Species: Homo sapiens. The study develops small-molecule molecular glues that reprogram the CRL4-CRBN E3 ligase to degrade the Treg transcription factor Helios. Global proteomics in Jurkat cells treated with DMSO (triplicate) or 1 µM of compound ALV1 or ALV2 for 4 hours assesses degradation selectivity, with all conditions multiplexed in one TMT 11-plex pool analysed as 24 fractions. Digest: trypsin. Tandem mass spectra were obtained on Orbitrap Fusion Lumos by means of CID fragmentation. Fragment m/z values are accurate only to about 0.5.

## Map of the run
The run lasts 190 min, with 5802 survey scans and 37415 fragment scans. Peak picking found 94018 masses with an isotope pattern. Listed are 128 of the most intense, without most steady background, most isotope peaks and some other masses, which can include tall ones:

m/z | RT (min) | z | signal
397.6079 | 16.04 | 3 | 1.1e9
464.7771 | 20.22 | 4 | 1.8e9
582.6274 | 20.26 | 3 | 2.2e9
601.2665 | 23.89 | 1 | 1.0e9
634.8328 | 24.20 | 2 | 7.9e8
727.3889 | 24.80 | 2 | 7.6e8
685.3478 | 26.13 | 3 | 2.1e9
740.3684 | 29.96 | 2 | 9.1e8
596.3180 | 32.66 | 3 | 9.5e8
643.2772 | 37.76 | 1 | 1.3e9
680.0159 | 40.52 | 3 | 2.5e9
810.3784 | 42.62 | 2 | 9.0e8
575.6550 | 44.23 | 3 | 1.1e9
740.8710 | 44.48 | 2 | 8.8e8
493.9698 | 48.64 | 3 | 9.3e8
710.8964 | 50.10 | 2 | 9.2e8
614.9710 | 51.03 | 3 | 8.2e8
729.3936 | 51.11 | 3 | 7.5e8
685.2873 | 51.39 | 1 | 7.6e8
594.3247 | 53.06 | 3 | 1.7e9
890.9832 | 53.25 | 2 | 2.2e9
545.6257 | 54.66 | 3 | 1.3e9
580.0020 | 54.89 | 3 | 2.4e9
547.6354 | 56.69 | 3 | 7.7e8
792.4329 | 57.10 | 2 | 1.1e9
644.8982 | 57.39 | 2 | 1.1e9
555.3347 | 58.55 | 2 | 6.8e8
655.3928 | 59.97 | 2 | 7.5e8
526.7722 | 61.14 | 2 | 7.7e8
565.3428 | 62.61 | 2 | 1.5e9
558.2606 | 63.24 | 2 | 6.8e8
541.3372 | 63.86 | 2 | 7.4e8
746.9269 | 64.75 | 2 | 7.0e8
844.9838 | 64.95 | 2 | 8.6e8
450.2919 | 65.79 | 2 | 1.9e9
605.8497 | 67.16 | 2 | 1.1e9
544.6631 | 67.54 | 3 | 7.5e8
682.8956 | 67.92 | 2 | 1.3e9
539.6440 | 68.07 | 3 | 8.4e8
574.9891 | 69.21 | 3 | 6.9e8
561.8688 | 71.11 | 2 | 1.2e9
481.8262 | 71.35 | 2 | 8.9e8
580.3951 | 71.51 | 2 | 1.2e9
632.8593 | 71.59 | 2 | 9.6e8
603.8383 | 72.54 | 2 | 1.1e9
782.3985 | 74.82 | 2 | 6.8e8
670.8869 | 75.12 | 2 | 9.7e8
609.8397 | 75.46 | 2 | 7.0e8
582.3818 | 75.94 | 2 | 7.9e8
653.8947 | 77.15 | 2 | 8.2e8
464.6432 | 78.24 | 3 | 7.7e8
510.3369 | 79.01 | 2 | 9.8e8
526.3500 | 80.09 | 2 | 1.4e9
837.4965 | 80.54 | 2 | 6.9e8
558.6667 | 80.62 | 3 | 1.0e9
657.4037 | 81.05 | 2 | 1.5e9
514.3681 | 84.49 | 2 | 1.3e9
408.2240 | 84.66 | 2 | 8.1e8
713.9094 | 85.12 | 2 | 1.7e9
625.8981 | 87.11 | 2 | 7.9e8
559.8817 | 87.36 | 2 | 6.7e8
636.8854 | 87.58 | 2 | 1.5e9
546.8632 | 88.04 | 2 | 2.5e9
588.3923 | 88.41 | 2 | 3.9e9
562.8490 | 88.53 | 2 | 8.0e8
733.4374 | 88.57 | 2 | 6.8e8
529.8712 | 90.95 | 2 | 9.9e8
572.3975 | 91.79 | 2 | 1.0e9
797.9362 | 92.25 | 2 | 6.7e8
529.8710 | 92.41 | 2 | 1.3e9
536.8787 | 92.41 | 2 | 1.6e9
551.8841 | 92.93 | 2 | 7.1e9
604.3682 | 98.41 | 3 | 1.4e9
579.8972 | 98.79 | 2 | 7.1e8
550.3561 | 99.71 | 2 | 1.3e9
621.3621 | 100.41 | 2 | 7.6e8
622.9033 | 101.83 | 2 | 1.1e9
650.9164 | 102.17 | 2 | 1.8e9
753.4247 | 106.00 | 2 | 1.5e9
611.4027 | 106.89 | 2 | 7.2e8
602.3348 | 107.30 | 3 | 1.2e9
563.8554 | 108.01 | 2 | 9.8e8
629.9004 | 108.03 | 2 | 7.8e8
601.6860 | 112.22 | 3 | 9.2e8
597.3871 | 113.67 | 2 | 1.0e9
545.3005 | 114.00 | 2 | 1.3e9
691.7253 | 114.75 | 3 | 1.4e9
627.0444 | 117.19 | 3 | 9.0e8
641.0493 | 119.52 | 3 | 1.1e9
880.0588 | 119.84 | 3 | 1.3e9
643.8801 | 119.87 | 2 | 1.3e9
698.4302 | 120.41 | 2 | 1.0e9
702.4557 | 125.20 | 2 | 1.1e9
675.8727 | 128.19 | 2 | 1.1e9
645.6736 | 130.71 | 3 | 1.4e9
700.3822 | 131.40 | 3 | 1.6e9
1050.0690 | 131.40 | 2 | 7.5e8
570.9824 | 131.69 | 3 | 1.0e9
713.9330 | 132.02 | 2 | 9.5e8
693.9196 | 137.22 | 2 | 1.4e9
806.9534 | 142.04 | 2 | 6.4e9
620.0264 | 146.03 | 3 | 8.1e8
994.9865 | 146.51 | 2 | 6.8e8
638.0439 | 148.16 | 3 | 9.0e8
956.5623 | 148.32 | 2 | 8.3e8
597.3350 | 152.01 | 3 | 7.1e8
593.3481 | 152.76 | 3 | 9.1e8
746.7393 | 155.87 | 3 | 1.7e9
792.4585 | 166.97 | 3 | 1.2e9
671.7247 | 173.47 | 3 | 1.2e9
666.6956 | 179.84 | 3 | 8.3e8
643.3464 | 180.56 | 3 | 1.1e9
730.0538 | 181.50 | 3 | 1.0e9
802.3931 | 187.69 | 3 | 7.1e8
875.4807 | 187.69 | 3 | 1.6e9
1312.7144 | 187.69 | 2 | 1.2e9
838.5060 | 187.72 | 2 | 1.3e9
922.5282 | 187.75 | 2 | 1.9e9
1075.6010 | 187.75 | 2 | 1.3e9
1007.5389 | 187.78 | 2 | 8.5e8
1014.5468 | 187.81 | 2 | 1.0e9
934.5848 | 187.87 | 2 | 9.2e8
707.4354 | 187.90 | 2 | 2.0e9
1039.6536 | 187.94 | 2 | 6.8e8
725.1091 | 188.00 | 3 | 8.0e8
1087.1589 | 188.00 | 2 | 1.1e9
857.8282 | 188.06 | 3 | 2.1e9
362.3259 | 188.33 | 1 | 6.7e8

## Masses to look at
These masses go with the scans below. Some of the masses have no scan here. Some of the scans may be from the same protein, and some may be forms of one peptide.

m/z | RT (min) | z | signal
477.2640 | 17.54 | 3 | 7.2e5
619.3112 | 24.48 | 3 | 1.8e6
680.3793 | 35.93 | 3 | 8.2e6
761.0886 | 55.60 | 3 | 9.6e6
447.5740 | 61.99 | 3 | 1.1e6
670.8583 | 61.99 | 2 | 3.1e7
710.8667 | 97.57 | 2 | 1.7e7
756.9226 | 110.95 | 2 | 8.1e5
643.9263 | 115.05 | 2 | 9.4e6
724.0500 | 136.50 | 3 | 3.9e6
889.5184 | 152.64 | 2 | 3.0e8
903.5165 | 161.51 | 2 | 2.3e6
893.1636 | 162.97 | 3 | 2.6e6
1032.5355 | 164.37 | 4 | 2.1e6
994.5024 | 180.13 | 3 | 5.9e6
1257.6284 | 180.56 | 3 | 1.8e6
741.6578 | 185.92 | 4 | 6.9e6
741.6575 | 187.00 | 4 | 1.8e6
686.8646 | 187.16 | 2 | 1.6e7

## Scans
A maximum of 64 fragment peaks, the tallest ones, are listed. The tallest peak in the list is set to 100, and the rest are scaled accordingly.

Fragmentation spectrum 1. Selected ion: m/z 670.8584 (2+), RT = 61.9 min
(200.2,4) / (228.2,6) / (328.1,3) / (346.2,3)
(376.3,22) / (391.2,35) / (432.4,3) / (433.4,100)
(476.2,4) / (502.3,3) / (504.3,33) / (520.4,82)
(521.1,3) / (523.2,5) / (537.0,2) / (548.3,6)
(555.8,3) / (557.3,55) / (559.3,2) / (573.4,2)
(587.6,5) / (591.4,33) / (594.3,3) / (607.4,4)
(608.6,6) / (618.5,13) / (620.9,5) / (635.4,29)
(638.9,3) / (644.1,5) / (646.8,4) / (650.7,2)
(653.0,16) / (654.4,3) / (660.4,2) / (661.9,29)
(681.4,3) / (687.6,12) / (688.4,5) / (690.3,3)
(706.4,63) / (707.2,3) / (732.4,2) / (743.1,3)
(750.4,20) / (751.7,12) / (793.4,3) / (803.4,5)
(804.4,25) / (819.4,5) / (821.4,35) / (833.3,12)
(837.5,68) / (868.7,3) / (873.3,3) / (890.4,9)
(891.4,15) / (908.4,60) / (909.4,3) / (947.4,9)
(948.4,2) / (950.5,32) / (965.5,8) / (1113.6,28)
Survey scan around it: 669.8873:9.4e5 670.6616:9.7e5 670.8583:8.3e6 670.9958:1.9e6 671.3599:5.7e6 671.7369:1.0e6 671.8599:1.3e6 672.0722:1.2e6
Best hit: [+229.1629]-YEPSDSGK[+229.1629] (high, 99%)
Annotation:
- y1, 376.3
- y2, 433.4
- y3, 520.4
- y4, 635.4
- y6, 819.4
- b4, 706.4
- b5, 821.4
- b6, 908.4
- b7, 965.5
- y3-H2O, 502.3
- b2-H2O, 504.3
- b5-H2O, 803.4
- b5-NH3, 804.4
- b6-H2O, 890.4
- b6-NH3, 891.4
- b7-H2O, 947.4
- a3, 591.4
- a5, 793.4
- p-H2O++, 661.9
- b6 iso1, 909.4
- b7-H2O iso1, 948.4

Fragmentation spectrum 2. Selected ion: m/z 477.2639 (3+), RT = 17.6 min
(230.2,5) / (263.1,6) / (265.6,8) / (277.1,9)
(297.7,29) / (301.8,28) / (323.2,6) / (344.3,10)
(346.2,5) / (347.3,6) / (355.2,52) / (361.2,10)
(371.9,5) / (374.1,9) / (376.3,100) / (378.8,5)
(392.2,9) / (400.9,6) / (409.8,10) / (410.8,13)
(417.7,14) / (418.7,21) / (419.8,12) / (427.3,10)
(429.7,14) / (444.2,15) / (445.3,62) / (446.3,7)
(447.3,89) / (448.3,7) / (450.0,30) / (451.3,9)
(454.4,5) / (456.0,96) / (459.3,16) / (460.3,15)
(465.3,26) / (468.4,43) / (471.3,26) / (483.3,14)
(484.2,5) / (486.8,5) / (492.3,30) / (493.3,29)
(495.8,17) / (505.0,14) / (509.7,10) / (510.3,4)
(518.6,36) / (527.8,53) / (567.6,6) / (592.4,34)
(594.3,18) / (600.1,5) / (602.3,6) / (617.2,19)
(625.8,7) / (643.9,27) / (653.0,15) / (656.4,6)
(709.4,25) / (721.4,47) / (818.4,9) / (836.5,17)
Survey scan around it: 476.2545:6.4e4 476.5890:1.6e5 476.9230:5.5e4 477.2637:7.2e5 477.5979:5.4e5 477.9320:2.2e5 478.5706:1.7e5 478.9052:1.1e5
Best hit: SK[+229.1629]FEDM[+15.9949]AK[+229.1629] (high, 99%)
Annotation:
- y1, 376.3
- y2, 447.3
- y3, 594.3
- y3++, 297.7
- y4, 709.4
- y4++, 355.2
- b2, 445.3
- b3, 592.4
- b4, 721.4
- b4++, 361.2
- b5, 836.5
- b5++, 418.7
- b6++, 492.3
- b7++, 527.8
- y4-H2O++, 346.2
- b5-H2O, 818.4
- b5-H2O++, 409.8
- b6-H2O++, 483.3
- p-H2O+++, 471.3
- b2 iso1, 446.3
- y2 iso1, 448.3

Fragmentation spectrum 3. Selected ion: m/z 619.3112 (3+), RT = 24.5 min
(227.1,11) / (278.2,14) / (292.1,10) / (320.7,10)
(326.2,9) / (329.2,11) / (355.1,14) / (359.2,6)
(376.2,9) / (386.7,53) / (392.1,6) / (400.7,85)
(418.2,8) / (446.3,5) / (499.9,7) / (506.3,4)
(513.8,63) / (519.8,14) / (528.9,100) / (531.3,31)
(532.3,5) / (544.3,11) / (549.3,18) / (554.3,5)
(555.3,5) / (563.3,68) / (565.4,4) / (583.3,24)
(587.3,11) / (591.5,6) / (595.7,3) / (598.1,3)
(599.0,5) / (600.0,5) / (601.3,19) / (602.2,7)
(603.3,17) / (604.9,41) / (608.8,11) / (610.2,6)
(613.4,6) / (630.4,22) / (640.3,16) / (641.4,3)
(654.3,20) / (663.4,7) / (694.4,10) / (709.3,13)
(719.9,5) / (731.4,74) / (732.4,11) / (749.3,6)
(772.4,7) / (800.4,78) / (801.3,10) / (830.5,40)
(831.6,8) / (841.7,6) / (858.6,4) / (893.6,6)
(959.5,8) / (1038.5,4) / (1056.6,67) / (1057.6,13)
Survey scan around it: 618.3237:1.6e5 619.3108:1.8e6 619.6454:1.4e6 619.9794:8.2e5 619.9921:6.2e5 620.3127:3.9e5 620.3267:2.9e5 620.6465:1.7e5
Best hit: [+229.1629]-ESHGC[+57.0215]PEVTVINER (high, 99%)
Annotation:
- y3, 418.2
- y4, 531.3
- y5, 630.4
- y6, 731.4
- y7, 830.5
- y8, 959.5
- y9, 1056.6
- y9++, 528.9
- y10++, 608.8
- y13++, 749.3
- b1, 359.2
- b2, 446.3
- b3, 583.3
- b3++, 292.1
- b4, 640.3
- b4++, 320.7
- b5, 800.4
- b5++, 400.7
- b7++, 513.8
- b8++, 563.3
- b10++, 663.4
- b11++, 719.9
- b13++, 841.7
- y9-H2O++, 519.8
- b8-H2O++, 554.3
- b9-H2O++, 604.9
- b10-H2O++, 654.3
- a3, 555.3
- a5, 772.4
- y4 iso1, 532.3
- b4 iso1, 641.4
- y6 iso1, 732.4
- b5 iso1, 801.3
- y7 iso1, 831.6
- y9 iso1, 1057.6

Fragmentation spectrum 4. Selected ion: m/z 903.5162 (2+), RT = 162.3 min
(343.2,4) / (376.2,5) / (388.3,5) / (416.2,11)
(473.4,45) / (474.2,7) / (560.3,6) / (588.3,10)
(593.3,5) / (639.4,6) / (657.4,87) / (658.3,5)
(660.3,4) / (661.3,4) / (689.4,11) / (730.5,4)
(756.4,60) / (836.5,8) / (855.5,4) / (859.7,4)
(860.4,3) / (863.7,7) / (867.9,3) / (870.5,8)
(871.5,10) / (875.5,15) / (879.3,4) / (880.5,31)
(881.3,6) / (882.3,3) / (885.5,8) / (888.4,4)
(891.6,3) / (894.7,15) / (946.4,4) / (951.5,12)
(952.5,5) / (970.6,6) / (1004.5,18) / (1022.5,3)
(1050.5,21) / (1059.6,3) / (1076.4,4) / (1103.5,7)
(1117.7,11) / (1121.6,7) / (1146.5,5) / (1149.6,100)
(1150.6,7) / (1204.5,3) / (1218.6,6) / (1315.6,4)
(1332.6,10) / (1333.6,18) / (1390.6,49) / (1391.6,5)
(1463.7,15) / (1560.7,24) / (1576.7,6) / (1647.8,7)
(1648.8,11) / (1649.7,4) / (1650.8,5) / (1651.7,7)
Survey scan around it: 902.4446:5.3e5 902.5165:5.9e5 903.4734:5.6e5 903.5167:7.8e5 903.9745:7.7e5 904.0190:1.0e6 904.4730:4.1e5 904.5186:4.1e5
Best hit: [+229.1629]-IMNTFS[+27.9949]VVPSPK[+229.1629] (fairly high, 90%)
Annotation:
- y1, 376.2
- y2, 473.4
- y4, 657.4
- y5, 756.4
- y6, 855.5
- y7, 970.6
- y8, 1117.7
- y10, 1332.6
- y11, 1463.7
- b1, 343.2
- b2, 474.2
- b3, 588.3
- b4, 689.4
- b5, 836.5
- b6, 951.5
- b7, 1050.5
- b8, 1149.6
- b10, 1333.6
- y4-H2O, 639.4
- a7, 1022.5
- a8, 1121.6
- p-H2O++, 894.7
- y4 iso1, 658.3
- b8 iso1, 1150.6

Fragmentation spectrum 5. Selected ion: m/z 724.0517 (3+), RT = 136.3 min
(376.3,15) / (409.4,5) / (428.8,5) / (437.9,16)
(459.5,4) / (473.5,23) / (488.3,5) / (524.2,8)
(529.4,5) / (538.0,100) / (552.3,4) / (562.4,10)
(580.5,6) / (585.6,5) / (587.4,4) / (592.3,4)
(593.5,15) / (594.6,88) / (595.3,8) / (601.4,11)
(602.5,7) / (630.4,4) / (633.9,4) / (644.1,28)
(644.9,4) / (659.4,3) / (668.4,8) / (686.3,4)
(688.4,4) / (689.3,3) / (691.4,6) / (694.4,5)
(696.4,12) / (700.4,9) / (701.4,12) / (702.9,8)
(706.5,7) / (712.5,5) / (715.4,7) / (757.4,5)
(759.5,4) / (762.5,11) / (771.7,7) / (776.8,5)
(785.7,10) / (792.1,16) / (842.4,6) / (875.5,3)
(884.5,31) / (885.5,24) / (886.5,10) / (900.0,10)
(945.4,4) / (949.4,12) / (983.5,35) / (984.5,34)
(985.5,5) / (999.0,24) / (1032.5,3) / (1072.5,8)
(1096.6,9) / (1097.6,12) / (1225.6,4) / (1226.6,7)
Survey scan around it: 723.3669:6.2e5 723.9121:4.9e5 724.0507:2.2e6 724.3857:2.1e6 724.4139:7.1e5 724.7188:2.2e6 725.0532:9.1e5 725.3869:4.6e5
Best hit: [+229.1629]-GHYTEGAELVDS[-18.0106]VLDVVR (medium, 75%); alternatively [+229.1629]-GHYTEGAELVD[-18.0106]SVLDVVR (very low, 15%)
Annotation, taking the likeliest candidate:
- y4, 488.3
- y5, 601.4
- y6, 700.4
- y8, 884.5
- y9, 983.5
- y10, 1096.6
- y11, 1225.6
- b3, 587.4
- b4, 688.4
- b6++, 437.9
- b7, 945.4
- b7++, 473.5
- b8++, 538.0
- b9++, 594.6
- b10++, 644.1
- b11++, 701.4
- b13++, 785.7
- b16++, 949.4

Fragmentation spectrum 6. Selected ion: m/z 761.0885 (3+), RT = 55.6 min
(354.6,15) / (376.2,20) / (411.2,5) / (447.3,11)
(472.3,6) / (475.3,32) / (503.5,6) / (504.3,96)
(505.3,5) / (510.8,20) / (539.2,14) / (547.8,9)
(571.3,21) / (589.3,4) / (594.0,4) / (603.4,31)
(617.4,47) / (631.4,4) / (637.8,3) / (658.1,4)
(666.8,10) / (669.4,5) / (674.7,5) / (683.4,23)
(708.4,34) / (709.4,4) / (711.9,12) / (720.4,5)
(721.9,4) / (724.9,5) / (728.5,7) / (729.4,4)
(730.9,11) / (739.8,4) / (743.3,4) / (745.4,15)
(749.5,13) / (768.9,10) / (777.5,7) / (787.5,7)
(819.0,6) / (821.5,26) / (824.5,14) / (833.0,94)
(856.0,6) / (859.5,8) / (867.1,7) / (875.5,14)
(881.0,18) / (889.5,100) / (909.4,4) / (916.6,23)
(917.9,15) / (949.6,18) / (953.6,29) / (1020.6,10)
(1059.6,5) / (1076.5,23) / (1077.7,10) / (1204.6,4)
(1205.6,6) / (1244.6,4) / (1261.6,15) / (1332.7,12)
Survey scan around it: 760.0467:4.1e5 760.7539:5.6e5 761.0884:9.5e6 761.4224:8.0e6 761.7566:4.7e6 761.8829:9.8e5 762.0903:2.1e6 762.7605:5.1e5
Best hit: [+229.1629]-EIVHIQAGQC[+57.0215]GNQIGAK[+229.1629] (low, 50%); alternatively [+229.1629]-EIVHLQAGQC[+57.0215]GNQIGAK[+229.1629] (low, 50%)
Annotation, taking the likeliest candidate:
- y1, 376.2
- y2, 447.3
- y3, 504.3
- y4, 617.4
- y5, 745.4
- y6, 859.5
- y7, 916.6
- y8, 1076.5
- y9, 1204.6
- y10, 1261.6
- y10++, 631.4
- y11, 1332.7
- y11++, 666.8
- y12++, 730.9
- y13++, 787.5
- y14++, 856.0
- b2, 472.3
- b3, 571.3
- b4, 708.4
- b4++, 354.6
- b5, 821.5
- b5++, 411.2
- b6, 949.6
- b6++, 475.3
- b7, 1020.6
- b7++, 510.8
- b9, 1205.6
- b10++, 683.4
- b11++, 711.9
- b12++, 768.9
- b13++, 833.0
- b14++, 889.5
- b15++, 917.9
- b16++, 953.6
- y5-NH3, 728.5
- b8++ or y8++, 539.2
- b14-NH3++ or b14-H2O++, 881.0
- y3 iso1, 505.3
- b4 iso1, 709.4

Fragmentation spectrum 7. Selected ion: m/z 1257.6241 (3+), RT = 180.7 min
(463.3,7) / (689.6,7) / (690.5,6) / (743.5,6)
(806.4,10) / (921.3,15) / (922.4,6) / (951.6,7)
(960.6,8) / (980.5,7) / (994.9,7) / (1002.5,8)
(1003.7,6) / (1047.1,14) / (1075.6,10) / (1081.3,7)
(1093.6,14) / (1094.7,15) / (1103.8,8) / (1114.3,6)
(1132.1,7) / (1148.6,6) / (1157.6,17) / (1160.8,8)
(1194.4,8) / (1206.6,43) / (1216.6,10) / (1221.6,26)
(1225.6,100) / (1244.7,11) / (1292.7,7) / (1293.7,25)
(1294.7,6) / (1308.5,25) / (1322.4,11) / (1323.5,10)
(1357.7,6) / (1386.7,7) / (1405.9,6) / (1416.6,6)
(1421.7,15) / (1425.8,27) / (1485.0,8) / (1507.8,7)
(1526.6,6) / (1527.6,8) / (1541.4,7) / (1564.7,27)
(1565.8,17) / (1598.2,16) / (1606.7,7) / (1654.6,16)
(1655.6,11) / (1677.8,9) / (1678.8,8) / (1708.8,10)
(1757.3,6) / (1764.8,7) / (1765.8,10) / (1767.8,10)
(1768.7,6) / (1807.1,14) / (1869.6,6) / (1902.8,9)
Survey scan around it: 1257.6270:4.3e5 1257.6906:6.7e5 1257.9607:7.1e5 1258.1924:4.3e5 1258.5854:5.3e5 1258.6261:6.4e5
Best hit: [+229.1629]-EAESC[+57.0215]DC[+57.0215]LQGFQ[+0.9840]LTHSLGGGTGSGMGTLLISK[+229.1629] (very low, 35%); alternatively [+229.1629]-EAESC[+57.0215]DC[+57.0215]LQGFQ[+0.9840]LTHSLGGGTGSGMGTLLLSK[+229.1629] (very low, 35%); alternatively [+229.1629]-EAESC[+57.0215]DC[+57.0215]LQ[+0.9840]GFQLTHSLGGGTGSGMGTLLISK[+229.1629] (very low, 20%)
Annotation, taking the likeliest candidate:
- y2, 463.3
- y7, 960.6
- y9, 1148.6
- y11, 1292.7
- y14, 1507.8
- y15, 1564.7
- y16, 1677.8
- y17, 1764.8
- y18++, 951.6
- y19++, 1002.5
- y23++, 1225.6
- y26++, 1425.8
- y29++, 1606.7
- b5, 806.4
- b6, 921.3
- b7, 1081.3
- b8, 1194.4
- b9, 1322.4
- b11, 1526.6
- b13, 1768.7
- b14, 1869.6
- b16++, 1047.1
- b17++, 1103.8
- b19++, 1160.8
- b25++, 1405.9
- b27++, 1485.0
- b30++, 1654.6
- y26-H2O++, 1416.6
- y23-NH3++ or y23-H2O++, 1216.6
- b6 iso1, 922.4
- b9 iso1, 1323.5
- y15 iso1, 1565.8
- y16 iso1, 1678.8

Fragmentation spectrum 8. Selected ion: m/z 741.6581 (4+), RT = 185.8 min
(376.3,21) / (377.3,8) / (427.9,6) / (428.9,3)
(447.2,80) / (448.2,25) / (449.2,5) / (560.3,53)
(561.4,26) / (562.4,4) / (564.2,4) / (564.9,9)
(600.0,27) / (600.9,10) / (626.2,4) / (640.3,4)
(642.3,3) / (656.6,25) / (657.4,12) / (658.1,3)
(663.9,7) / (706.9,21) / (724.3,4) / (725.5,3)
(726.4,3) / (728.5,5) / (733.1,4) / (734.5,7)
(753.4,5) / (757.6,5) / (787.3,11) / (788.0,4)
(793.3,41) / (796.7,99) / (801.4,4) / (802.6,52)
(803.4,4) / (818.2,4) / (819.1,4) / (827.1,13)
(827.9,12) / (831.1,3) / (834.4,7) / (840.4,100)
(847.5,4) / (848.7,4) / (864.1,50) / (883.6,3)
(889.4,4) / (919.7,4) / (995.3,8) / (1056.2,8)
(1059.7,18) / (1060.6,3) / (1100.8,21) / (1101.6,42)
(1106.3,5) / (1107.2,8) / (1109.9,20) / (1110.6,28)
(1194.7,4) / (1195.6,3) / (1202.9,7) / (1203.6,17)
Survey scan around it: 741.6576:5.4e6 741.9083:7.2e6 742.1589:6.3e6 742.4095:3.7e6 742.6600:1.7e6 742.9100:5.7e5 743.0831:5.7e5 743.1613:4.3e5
Best hit: [+229.1629]-LC[+57.0215]HITSGEALPLDHTLETWIAK[+229.1629] (high, 99%)
Annotation:
- y1, 376.3
- y2, 447.2
- y3, 560.3
- y5, 847.5
- y12++, 827.1
- y13++, 883.6
- y18++, 1106.3
- b3, 640.3
- b4, 753.4
- b9++, 600.0
- b10++, 656.6
- b18++, 1109.9
- b18-H2O++, 1100.8
- y2 iso1, 448.2
- y3 iso1, 561.4

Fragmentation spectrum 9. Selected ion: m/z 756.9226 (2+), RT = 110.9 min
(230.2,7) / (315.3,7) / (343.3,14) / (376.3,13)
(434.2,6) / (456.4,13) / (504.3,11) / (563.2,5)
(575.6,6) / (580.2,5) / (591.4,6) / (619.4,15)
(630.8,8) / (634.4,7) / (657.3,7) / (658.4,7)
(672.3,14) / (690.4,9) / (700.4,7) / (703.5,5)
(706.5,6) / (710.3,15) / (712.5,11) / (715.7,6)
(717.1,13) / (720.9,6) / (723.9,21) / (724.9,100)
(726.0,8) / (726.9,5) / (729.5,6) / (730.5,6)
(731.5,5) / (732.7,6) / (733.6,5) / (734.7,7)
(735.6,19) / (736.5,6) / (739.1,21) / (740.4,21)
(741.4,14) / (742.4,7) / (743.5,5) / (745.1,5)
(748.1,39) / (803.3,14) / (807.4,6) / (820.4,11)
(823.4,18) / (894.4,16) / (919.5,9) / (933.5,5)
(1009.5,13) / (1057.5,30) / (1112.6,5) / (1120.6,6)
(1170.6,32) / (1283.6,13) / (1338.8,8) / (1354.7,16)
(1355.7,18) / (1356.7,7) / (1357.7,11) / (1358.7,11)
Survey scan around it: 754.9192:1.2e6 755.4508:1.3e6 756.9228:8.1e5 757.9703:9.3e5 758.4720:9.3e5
Best hit: [+229.1629]-LLYSNVSNFAR (high, 99%)
Annotation:
- y7, 807.4
- y8, 894.4
- y9, 1057.5
- y10, 1170.6
- b1, 343.3
- b2, 456.4
- b3, 619.4
- b4, 706.5
- b5, 820.4
- b6, 919.5
- b8, 1120.6
- b10, 1338.8
- y3-NH3, 376.3
- a1, 315.3
- a3, 591.4
- p-H2O++, 748.1

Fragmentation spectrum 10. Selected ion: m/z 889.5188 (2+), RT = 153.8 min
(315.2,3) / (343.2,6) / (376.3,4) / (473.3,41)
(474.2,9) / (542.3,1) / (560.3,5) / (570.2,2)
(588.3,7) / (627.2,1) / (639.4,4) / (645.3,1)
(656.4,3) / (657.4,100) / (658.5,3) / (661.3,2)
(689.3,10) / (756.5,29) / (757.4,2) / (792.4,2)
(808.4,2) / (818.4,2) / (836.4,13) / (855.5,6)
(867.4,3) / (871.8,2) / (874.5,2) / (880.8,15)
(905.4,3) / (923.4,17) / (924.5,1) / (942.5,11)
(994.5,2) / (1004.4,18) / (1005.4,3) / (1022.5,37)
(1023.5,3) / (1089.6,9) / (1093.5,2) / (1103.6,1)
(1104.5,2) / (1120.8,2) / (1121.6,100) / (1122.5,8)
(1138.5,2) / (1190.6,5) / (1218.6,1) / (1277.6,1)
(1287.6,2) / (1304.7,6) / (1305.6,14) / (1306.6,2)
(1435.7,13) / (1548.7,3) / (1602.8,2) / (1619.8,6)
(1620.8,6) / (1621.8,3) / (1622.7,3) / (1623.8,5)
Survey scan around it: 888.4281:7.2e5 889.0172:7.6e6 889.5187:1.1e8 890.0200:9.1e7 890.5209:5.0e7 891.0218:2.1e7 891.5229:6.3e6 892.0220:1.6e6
Compared with scan 4, this peptide measures about 27.99 Da lighter. The peaks in common include that scan's b3, b4, b5, y1, y2, y4, y5 and y6. Moved by the same mass: that scan's b6 to 923.4, b7 to 1022.5, b8 to 1121.6, b10 to 1305.6, y7 to 942.5.
Best hit: [+229.1629]-IMNTFSVVPSPK[+229.1629] (high, 99%)
Annotation:
- y1, 376.3
- y2, 473.3
- y4, 657.4
- y5, 756.5
- y6, 855.5
- y7, 942.5
- y8, 1089.6
- y10, 1304.7
- y11, 1435.7
- b1, 343.2
- b3, 588.3
- b4, 689.3
- b5, 836.4
- b6, 923.4
- b7, 1022.5
- b8, 1121.6
- b9, 1218.6
- b10, 1305.6
- y3-H2O, 542.3
- y4-H2O, 639.4
- b3-H2O, 570.2
- b5-H2O, 818.4
- b6-H2O, 905.4
- b7-H2O, 1004.4
- b8-H2O, 1103.6
- b8-NH3, 1104.5
- a1, 315.2
- a5, 808.4
- a7, 994.5
- a8, 1093.5
- p-H2O++, 880.8
- y4 iso1, 658.5
- y5 iso1, 757.4
- b7 iso1, 1023.5
- b8 iso1, 1122.5
- b10 iso1, 1306.6

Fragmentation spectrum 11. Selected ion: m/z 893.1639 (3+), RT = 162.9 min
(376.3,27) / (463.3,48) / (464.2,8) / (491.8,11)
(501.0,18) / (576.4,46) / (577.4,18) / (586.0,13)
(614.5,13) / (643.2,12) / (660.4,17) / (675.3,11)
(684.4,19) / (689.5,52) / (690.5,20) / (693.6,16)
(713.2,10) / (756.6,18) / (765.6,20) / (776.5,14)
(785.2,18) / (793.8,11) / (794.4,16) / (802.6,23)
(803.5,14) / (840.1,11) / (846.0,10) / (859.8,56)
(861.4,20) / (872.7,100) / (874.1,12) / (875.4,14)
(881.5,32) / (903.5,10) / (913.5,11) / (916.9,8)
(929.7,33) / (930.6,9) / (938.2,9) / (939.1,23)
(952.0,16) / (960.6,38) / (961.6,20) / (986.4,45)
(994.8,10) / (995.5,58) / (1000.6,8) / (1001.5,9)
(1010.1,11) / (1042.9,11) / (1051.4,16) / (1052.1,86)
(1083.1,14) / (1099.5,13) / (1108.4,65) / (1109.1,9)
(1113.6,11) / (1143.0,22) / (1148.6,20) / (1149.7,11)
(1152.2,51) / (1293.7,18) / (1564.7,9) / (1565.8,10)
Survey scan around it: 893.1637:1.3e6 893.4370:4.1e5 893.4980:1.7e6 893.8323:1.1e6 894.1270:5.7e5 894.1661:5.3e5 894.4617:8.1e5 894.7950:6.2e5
Best hit: [+229.1629]-GFQLTHSLGGGTGSGMGTLLISK[+229.1629] (low, 50%); alternatively [+229.1629]-GFQLTHSLGGGTGSGMGTLLLSK[+229.1629] (low, 50%)
Annotation, taking the likeliest candidate:
- y1, 376.3
- y2, 463.3
- y3, 576.4
- y4, 689.5
- y5, 802.6
- y6, 903.5
- y7, 960.6
- y9, 1148.6
- y15, 1564.7
- y18++, 952.0
- b4, 675.3
- b5, 776.5
- b6, 913.5
- b7, 1000.6
- b7++, 501.0
- b8, 1113.6
- b9++, 586.0
- b10++, 614.5
- b11++, 643.2
- b12++, 693.6
- b14++, 765.6
- b15++, 794.4
- b16++, 859.8
- b20++, 1051.4
- b21++, 1108.4
- y17-H2O++, 874.1
- b12-H2O++, 684.4
- b14-H2O++, 756.6
- b18-H2O++, 929.7
- y2 iso1, 464.2
- y3 iso1, 577.4
- y4 iso1, 690.5
- y5 iso1, 803.5
- y7 iso1, 961.6
- y9 iso1, 1149.7
- y15 iso1, 1565.8

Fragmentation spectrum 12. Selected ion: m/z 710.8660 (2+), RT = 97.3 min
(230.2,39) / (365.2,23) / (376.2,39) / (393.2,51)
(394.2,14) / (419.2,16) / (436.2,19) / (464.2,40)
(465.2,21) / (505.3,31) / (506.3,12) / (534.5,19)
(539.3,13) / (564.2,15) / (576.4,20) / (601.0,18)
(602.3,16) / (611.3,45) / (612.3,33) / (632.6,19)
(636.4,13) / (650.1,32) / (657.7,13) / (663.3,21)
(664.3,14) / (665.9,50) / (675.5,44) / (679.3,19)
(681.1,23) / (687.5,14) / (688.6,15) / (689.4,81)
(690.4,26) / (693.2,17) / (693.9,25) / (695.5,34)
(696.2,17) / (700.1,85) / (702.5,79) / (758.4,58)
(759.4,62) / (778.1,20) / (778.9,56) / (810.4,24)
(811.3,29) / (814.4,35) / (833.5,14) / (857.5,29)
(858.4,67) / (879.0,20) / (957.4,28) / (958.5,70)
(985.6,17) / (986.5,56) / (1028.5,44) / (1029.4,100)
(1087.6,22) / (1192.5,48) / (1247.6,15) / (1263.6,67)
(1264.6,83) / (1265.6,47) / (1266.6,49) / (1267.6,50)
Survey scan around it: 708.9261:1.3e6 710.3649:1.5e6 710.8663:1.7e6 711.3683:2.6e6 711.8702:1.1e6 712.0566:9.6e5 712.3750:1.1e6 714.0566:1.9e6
Best hit: [+229.1629]-YAFFVQTC[+57.0215]R (high, 99%)
Annotation:
- y3, 436.2
- y4, 564.2
- y5, 663.3
- y6, 810.4
- y7, 957.4
- y8, 1028.5
- b1, 393.2
- b2, 464.2
- b3, 611.3
- b4, 758.4
- b5, 857.5
- b6, 985.6
- y3-NH3, 419.2
- a1, 365.2
- b1 iso1, 394.2

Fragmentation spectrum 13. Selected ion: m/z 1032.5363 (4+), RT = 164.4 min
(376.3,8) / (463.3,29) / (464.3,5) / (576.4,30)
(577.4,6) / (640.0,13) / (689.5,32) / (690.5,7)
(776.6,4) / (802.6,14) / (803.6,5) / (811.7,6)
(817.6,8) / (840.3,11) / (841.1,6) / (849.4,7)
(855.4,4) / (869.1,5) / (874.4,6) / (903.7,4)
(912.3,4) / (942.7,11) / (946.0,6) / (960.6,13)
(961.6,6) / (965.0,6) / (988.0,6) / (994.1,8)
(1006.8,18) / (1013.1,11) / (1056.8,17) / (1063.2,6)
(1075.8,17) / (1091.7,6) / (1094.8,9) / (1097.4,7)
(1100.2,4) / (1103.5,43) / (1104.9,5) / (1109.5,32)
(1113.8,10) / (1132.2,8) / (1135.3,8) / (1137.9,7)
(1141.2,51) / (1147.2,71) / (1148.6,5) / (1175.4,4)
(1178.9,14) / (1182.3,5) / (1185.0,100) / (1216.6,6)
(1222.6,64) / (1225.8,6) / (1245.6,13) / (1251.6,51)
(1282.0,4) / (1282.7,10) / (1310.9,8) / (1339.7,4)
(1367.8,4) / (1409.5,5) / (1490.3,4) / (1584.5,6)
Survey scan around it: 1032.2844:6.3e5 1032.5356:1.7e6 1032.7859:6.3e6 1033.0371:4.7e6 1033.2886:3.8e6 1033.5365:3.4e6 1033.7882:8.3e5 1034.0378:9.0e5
Best hit: [+229.1629]-K[+229.1629]EAESC[+57.0215]DC[+57.0215]LQGFQLTHSLGGGTGSGMGTLLISK[+229.1629] (low, 60%); alternatively [+229.1629]-K[+229.1629]EAESC[+57.0215]DC[+57.0215]LQGFQLTHSLGGGTGSGMGTLLLSK[+229.1629] (low, 40%)
Annotation, taking the likeliest candidate:
- y1, 376.3
- y2, 463.3
- y3, 576.4
- y4, 689.5
- y5, 802.6
- y6, 903.7
- y7, 960.6
- y8, 1091.7
- y9, 1148.6
- b7++, 640.0
- b9++, 776.6
- b10++, 840.3
- b14++, 1063.2
- b16++, 1182.3
- b17++, 1225.8
- b17+++, 817.6
- b19++, 1310.9
- b21++, 1367.8
- b24++, 1490.3
- b24+++, 994.1
- b25+++, 1013.1
- b26++, 1584.5
- b26+++, 1056.8
- b27+++, 1075.8
- b28+++, 1109.5
- b29+++, 1147.2
- b30+++, 1185.0
- b31+++, 1222.6
- b32+++, 1251.6
- b13++ or b25-H2O+++, 1006.8
- b15++ or y21-H2O++, 1113.8
- y31-H2O+++ or y31-NH3+++, 1132.2
- b30-H2O+++ or b30-NH3+++, 1178.9
- b32-H2O+++ or b32-NH3+++, 1245.6
- y2 iso1, 464.3
- y3 iso1, 577.4
- y4 iso1, 690.5
- y5 iso1, 803.6
- y7 iso1, 961.6

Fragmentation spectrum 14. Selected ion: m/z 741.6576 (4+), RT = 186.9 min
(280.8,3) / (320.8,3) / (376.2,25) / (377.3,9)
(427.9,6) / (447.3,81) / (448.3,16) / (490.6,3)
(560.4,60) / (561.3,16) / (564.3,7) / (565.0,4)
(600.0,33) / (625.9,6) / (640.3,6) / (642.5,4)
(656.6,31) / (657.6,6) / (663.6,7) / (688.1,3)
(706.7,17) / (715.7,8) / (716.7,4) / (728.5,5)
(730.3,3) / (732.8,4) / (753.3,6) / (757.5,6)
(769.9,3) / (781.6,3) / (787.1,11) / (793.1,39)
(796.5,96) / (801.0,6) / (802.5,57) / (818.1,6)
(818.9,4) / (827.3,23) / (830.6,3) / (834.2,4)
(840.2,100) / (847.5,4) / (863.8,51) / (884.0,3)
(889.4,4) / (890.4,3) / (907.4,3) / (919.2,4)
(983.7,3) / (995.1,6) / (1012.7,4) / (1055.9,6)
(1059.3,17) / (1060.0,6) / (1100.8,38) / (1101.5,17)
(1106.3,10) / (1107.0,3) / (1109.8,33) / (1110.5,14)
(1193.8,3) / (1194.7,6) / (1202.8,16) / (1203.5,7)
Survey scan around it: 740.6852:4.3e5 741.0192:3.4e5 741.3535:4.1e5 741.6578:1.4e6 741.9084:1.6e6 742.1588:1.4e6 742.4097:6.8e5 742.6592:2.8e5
Same precursor as scan 8. Recurring here: that scan's b10++, b18++, y1, y2, y3, y5, y12++ and y18++.
Best hit: [+229.1629]-LC[+57.0215]HITSGEALPLDHTLETWIAK[+229.1629] (high, 99%)
Annotation:
- y1, 376.2
- y2, 447.3
- y3, 560.4
- y5, 847.5
- y12++, 827.3
- y14++, 919.2
- y15++, 983.7
- y18++, 1106.3
- b3, 640.3
- b3++, 320.8
- b4, 753.3
- b9++, 600.0
- b10++, 656.6
- b17++, 1059.3
- b17+++, 706.7
- b18++, 1109.8
- b19++, 1202.8
- b19+++, 802.5
- b20+++, 840.2
- b21+++, 863.8
- y4-H2O, 728.5
- b8-NH3, 1110.5
- b18-H2O++, 1100.8
- y2 iso1, 448.3
- y3 iso1, 561.3

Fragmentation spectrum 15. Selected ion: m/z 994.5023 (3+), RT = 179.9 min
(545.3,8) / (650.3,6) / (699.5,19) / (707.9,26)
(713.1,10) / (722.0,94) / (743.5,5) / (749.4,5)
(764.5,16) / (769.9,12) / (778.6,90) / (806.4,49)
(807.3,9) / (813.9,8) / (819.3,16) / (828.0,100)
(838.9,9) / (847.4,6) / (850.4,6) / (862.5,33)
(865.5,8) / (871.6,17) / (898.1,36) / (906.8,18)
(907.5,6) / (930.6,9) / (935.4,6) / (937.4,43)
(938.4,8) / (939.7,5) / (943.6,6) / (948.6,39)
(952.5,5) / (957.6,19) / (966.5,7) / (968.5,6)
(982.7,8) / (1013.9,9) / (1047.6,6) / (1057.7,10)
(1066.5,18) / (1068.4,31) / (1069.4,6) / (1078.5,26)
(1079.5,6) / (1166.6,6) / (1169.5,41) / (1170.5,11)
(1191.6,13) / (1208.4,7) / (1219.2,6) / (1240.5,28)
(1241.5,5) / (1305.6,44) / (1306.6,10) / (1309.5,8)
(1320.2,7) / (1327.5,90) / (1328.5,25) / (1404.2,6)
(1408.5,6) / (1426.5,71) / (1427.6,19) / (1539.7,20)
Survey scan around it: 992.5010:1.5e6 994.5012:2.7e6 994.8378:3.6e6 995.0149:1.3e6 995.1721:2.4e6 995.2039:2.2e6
Best hit: [+229.1629]-LTTPTYGDLNHLVSATM[+15.9949]S[+27.9949]GVTTC[+57.0215]LR (fairly high, 85%); alternatively anything else (very low, 15%)
Annotation:
- y5, 650.3
- y6, 749.4
- y7, 806.4
- y9, 1068.4
- y10, 1169.5
- y11, 1240.5
- y12, 1327.5
- y13, 1426.5
- y14, 1539.7
- y15++, 838.9
- y17++, 952.5
- y22++, 1219.2
- y24++, 1320.2
- b3, 545.3
- b5, 743.5
- b8, 1078.5
- b9, 1191.6
- b10, 1305.6
- b11++, 722.0
- b12++, 778.6
- b13++, 828.0
- b14++, 871.6
- b15++, 906.8
- b16++, 957.6
- b20++, 1166.6
- b24++, 1404.2
- y12-H2O, 1309.5
- b14-H2O++, 862.5
- b15-H2O++, 898.1
- b16-H2O++, 948.6
- y7 iso1, 807.3
- y9 iso1, 1069.4
- y11 iso1, 1241.5
- b10 iso1, 1306.6
- y12 iso1, 1328.5
- y13 iso1, 1427.6

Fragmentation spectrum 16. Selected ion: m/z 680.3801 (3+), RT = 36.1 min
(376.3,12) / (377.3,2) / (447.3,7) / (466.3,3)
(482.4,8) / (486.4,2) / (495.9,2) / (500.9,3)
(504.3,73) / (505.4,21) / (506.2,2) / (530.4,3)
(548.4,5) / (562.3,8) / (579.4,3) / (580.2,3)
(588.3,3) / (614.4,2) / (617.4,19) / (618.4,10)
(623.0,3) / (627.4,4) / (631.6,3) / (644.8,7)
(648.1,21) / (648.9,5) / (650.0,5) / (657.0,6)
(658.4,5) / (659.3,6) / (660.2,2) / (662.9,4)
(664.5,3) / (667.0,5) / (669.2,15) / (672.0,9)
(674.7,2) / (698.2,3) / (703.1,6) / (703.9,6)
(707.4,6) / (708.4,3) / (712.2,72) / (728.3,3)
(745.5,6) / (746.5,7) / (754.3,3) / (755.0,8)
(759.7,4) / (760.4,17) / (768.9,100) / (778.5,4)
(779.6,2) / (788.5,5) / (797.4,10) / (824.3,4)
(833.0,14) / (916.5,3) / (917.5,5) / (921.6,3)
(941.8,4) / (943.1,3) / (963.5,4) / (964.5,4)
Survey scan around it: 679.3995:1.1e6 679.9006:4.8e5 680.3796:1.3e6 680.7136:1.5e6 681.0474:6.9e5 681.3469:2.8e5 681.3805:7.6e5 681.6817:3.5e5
Best hit: [+229.1629]-VHIQAGQC[+57.0215]GNQIGAK[+229.1629] (low, 50%); alternatively [+229.1629]-VHLQAGQC[+57.0215]GNQIGAK[+229.1629] (low, 50%)
Annotation, taking the likeliest candidate:
- y1, 376.3
- y2, 447.3
- y3, 504.3
- y4, 617.4
- y5, 745.5
- y7, 916.5
- b2, 466.3
- b3, 579.4
- b4, 707.4
- b5, 778.5
- b7, 963.5
- b8++, 562.3
- b10++, 648.1
- b11++, 712.2
- b12++, 768.9
- b13++, 797.4
- b5-H2O or b12-NH3++, 760.4
- y1 iso1, 377.3
- y3 iso1, 505.4
- b4 iso1, 708.4
- b5 iso1, 779.6

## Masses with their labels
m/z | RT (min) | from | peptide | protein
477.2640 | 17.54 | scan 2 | SK[+229.1629]FEDM[+15.9949]AK[+229.1629] | HMGB2
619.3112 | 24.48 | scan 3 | [+229.1629]-ESHGC[+57.0215]PEVTVINER | ZFAND1
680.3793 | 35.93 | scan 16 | [+229.1629]-VHIQAGQC[+57.0215]GNQIGAK[+229.1629] (I or L uncertain) | TUBB (or a close relative)
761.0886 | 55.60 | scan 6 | [+229.1629]-EIVHIQAGQC[+57.0215]GNQIGAK[+229.1629] (I or L uncertain) | TUBB (or a close relative)
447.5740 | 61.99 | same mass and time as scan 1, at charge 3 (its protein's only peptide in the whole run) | [+229.1629]-YEPSDSGK[+229.1629] | PLCD4 (rests on one peptide)
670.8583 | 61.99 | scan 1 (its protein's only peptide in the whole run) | [+229.1629]-YEPSDSGK[+229.1629] | PLCD4 (rests on one peptide)
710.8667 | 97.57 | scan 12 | [+229.1629]-YAFFVQTC[+57.0215]R | HMGB2 (or a close relative)
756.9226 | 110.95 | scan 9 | [+229.1629]-LLYSNVSNFAR | CLTCL1
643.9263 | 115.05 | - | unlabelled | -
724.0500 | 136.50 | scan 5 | [+229.1629]-GHYTEGAELVDS[-18.0106]VLDVVR (site uncertain) | TUBB (or a close relative)
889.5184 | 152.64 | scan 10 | [+229.1629]-IMNTFSVVPSPK[+229.1629] | TUBB (or a close relative)
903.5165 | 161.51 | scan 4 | [+229.1629]-IMNTFS[+27.9949]VVPSPK[+229.1629] | TUBB (or a close relative)
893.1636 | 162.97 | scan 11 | [+229.1629]-GFQLTHSLGGGTGSGMGTLLISK[+229.1629] (I or L uncertain) | TUBB (or a close relative)
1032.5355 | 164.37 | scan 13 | [+229.1629]-K[+229.1629]EAESC[+57.0215]DC[+57.0215]LQGFQLTHSLGGGTGSGMGTLLISK[+229.1629] (I or L uncertain) | TUBB (or a close relative)
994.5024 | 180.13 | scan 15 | [+229.1629]-LTTPTYGDLNHLVSATM[+15.9949]S[+27.9949]GVTTC[+57.0215]LR | TUBB (or a close relative)
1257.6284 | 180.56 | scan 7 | [+229.1629]-EAESC[+57.0215]DC[+57.0215]LQGFQ[+0.9840]LTHSLGGGTGSGMGTLLISK[+229.1629] (site uncertain) | TUBB (or a close relative)
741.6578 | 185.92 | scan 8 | [+229.1629]-LC[+57.0215]HITSGEALPLDHTLETWIAK[+229.1629] | ZFAND1
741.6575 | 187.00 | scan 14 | [+229.1629]-LC[+57.0215]HITSGEALPLDHTLETWIAK[+229.1629] | ZFAND1
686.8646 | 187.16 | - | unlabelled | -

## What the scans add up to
- Scans 2 and 12: 2 peptides of High mobility group protein B2 (HMGB2, P26583). These scans cover residues 16-24 and 58-65 of its 209 residues. 1 of the peptides could also come from a close relative.
- Scans 3, 8 and 14: 2 peptides of AN1-type zinc finger protein 1 (ZFAND1, Q8TCF1). These scans cover residues 40-53 and 216-237 of its 268 residues.
- Scans 4, 5, 6, 7, 10, 11, 13, 15 and 16: 8 peptides of Tubulin beta chain (TUBB, P07437). These scans cover residues 3-19, 104-154, 163-174 and 217-241 of its 444 residues. Each could also come from a close relative.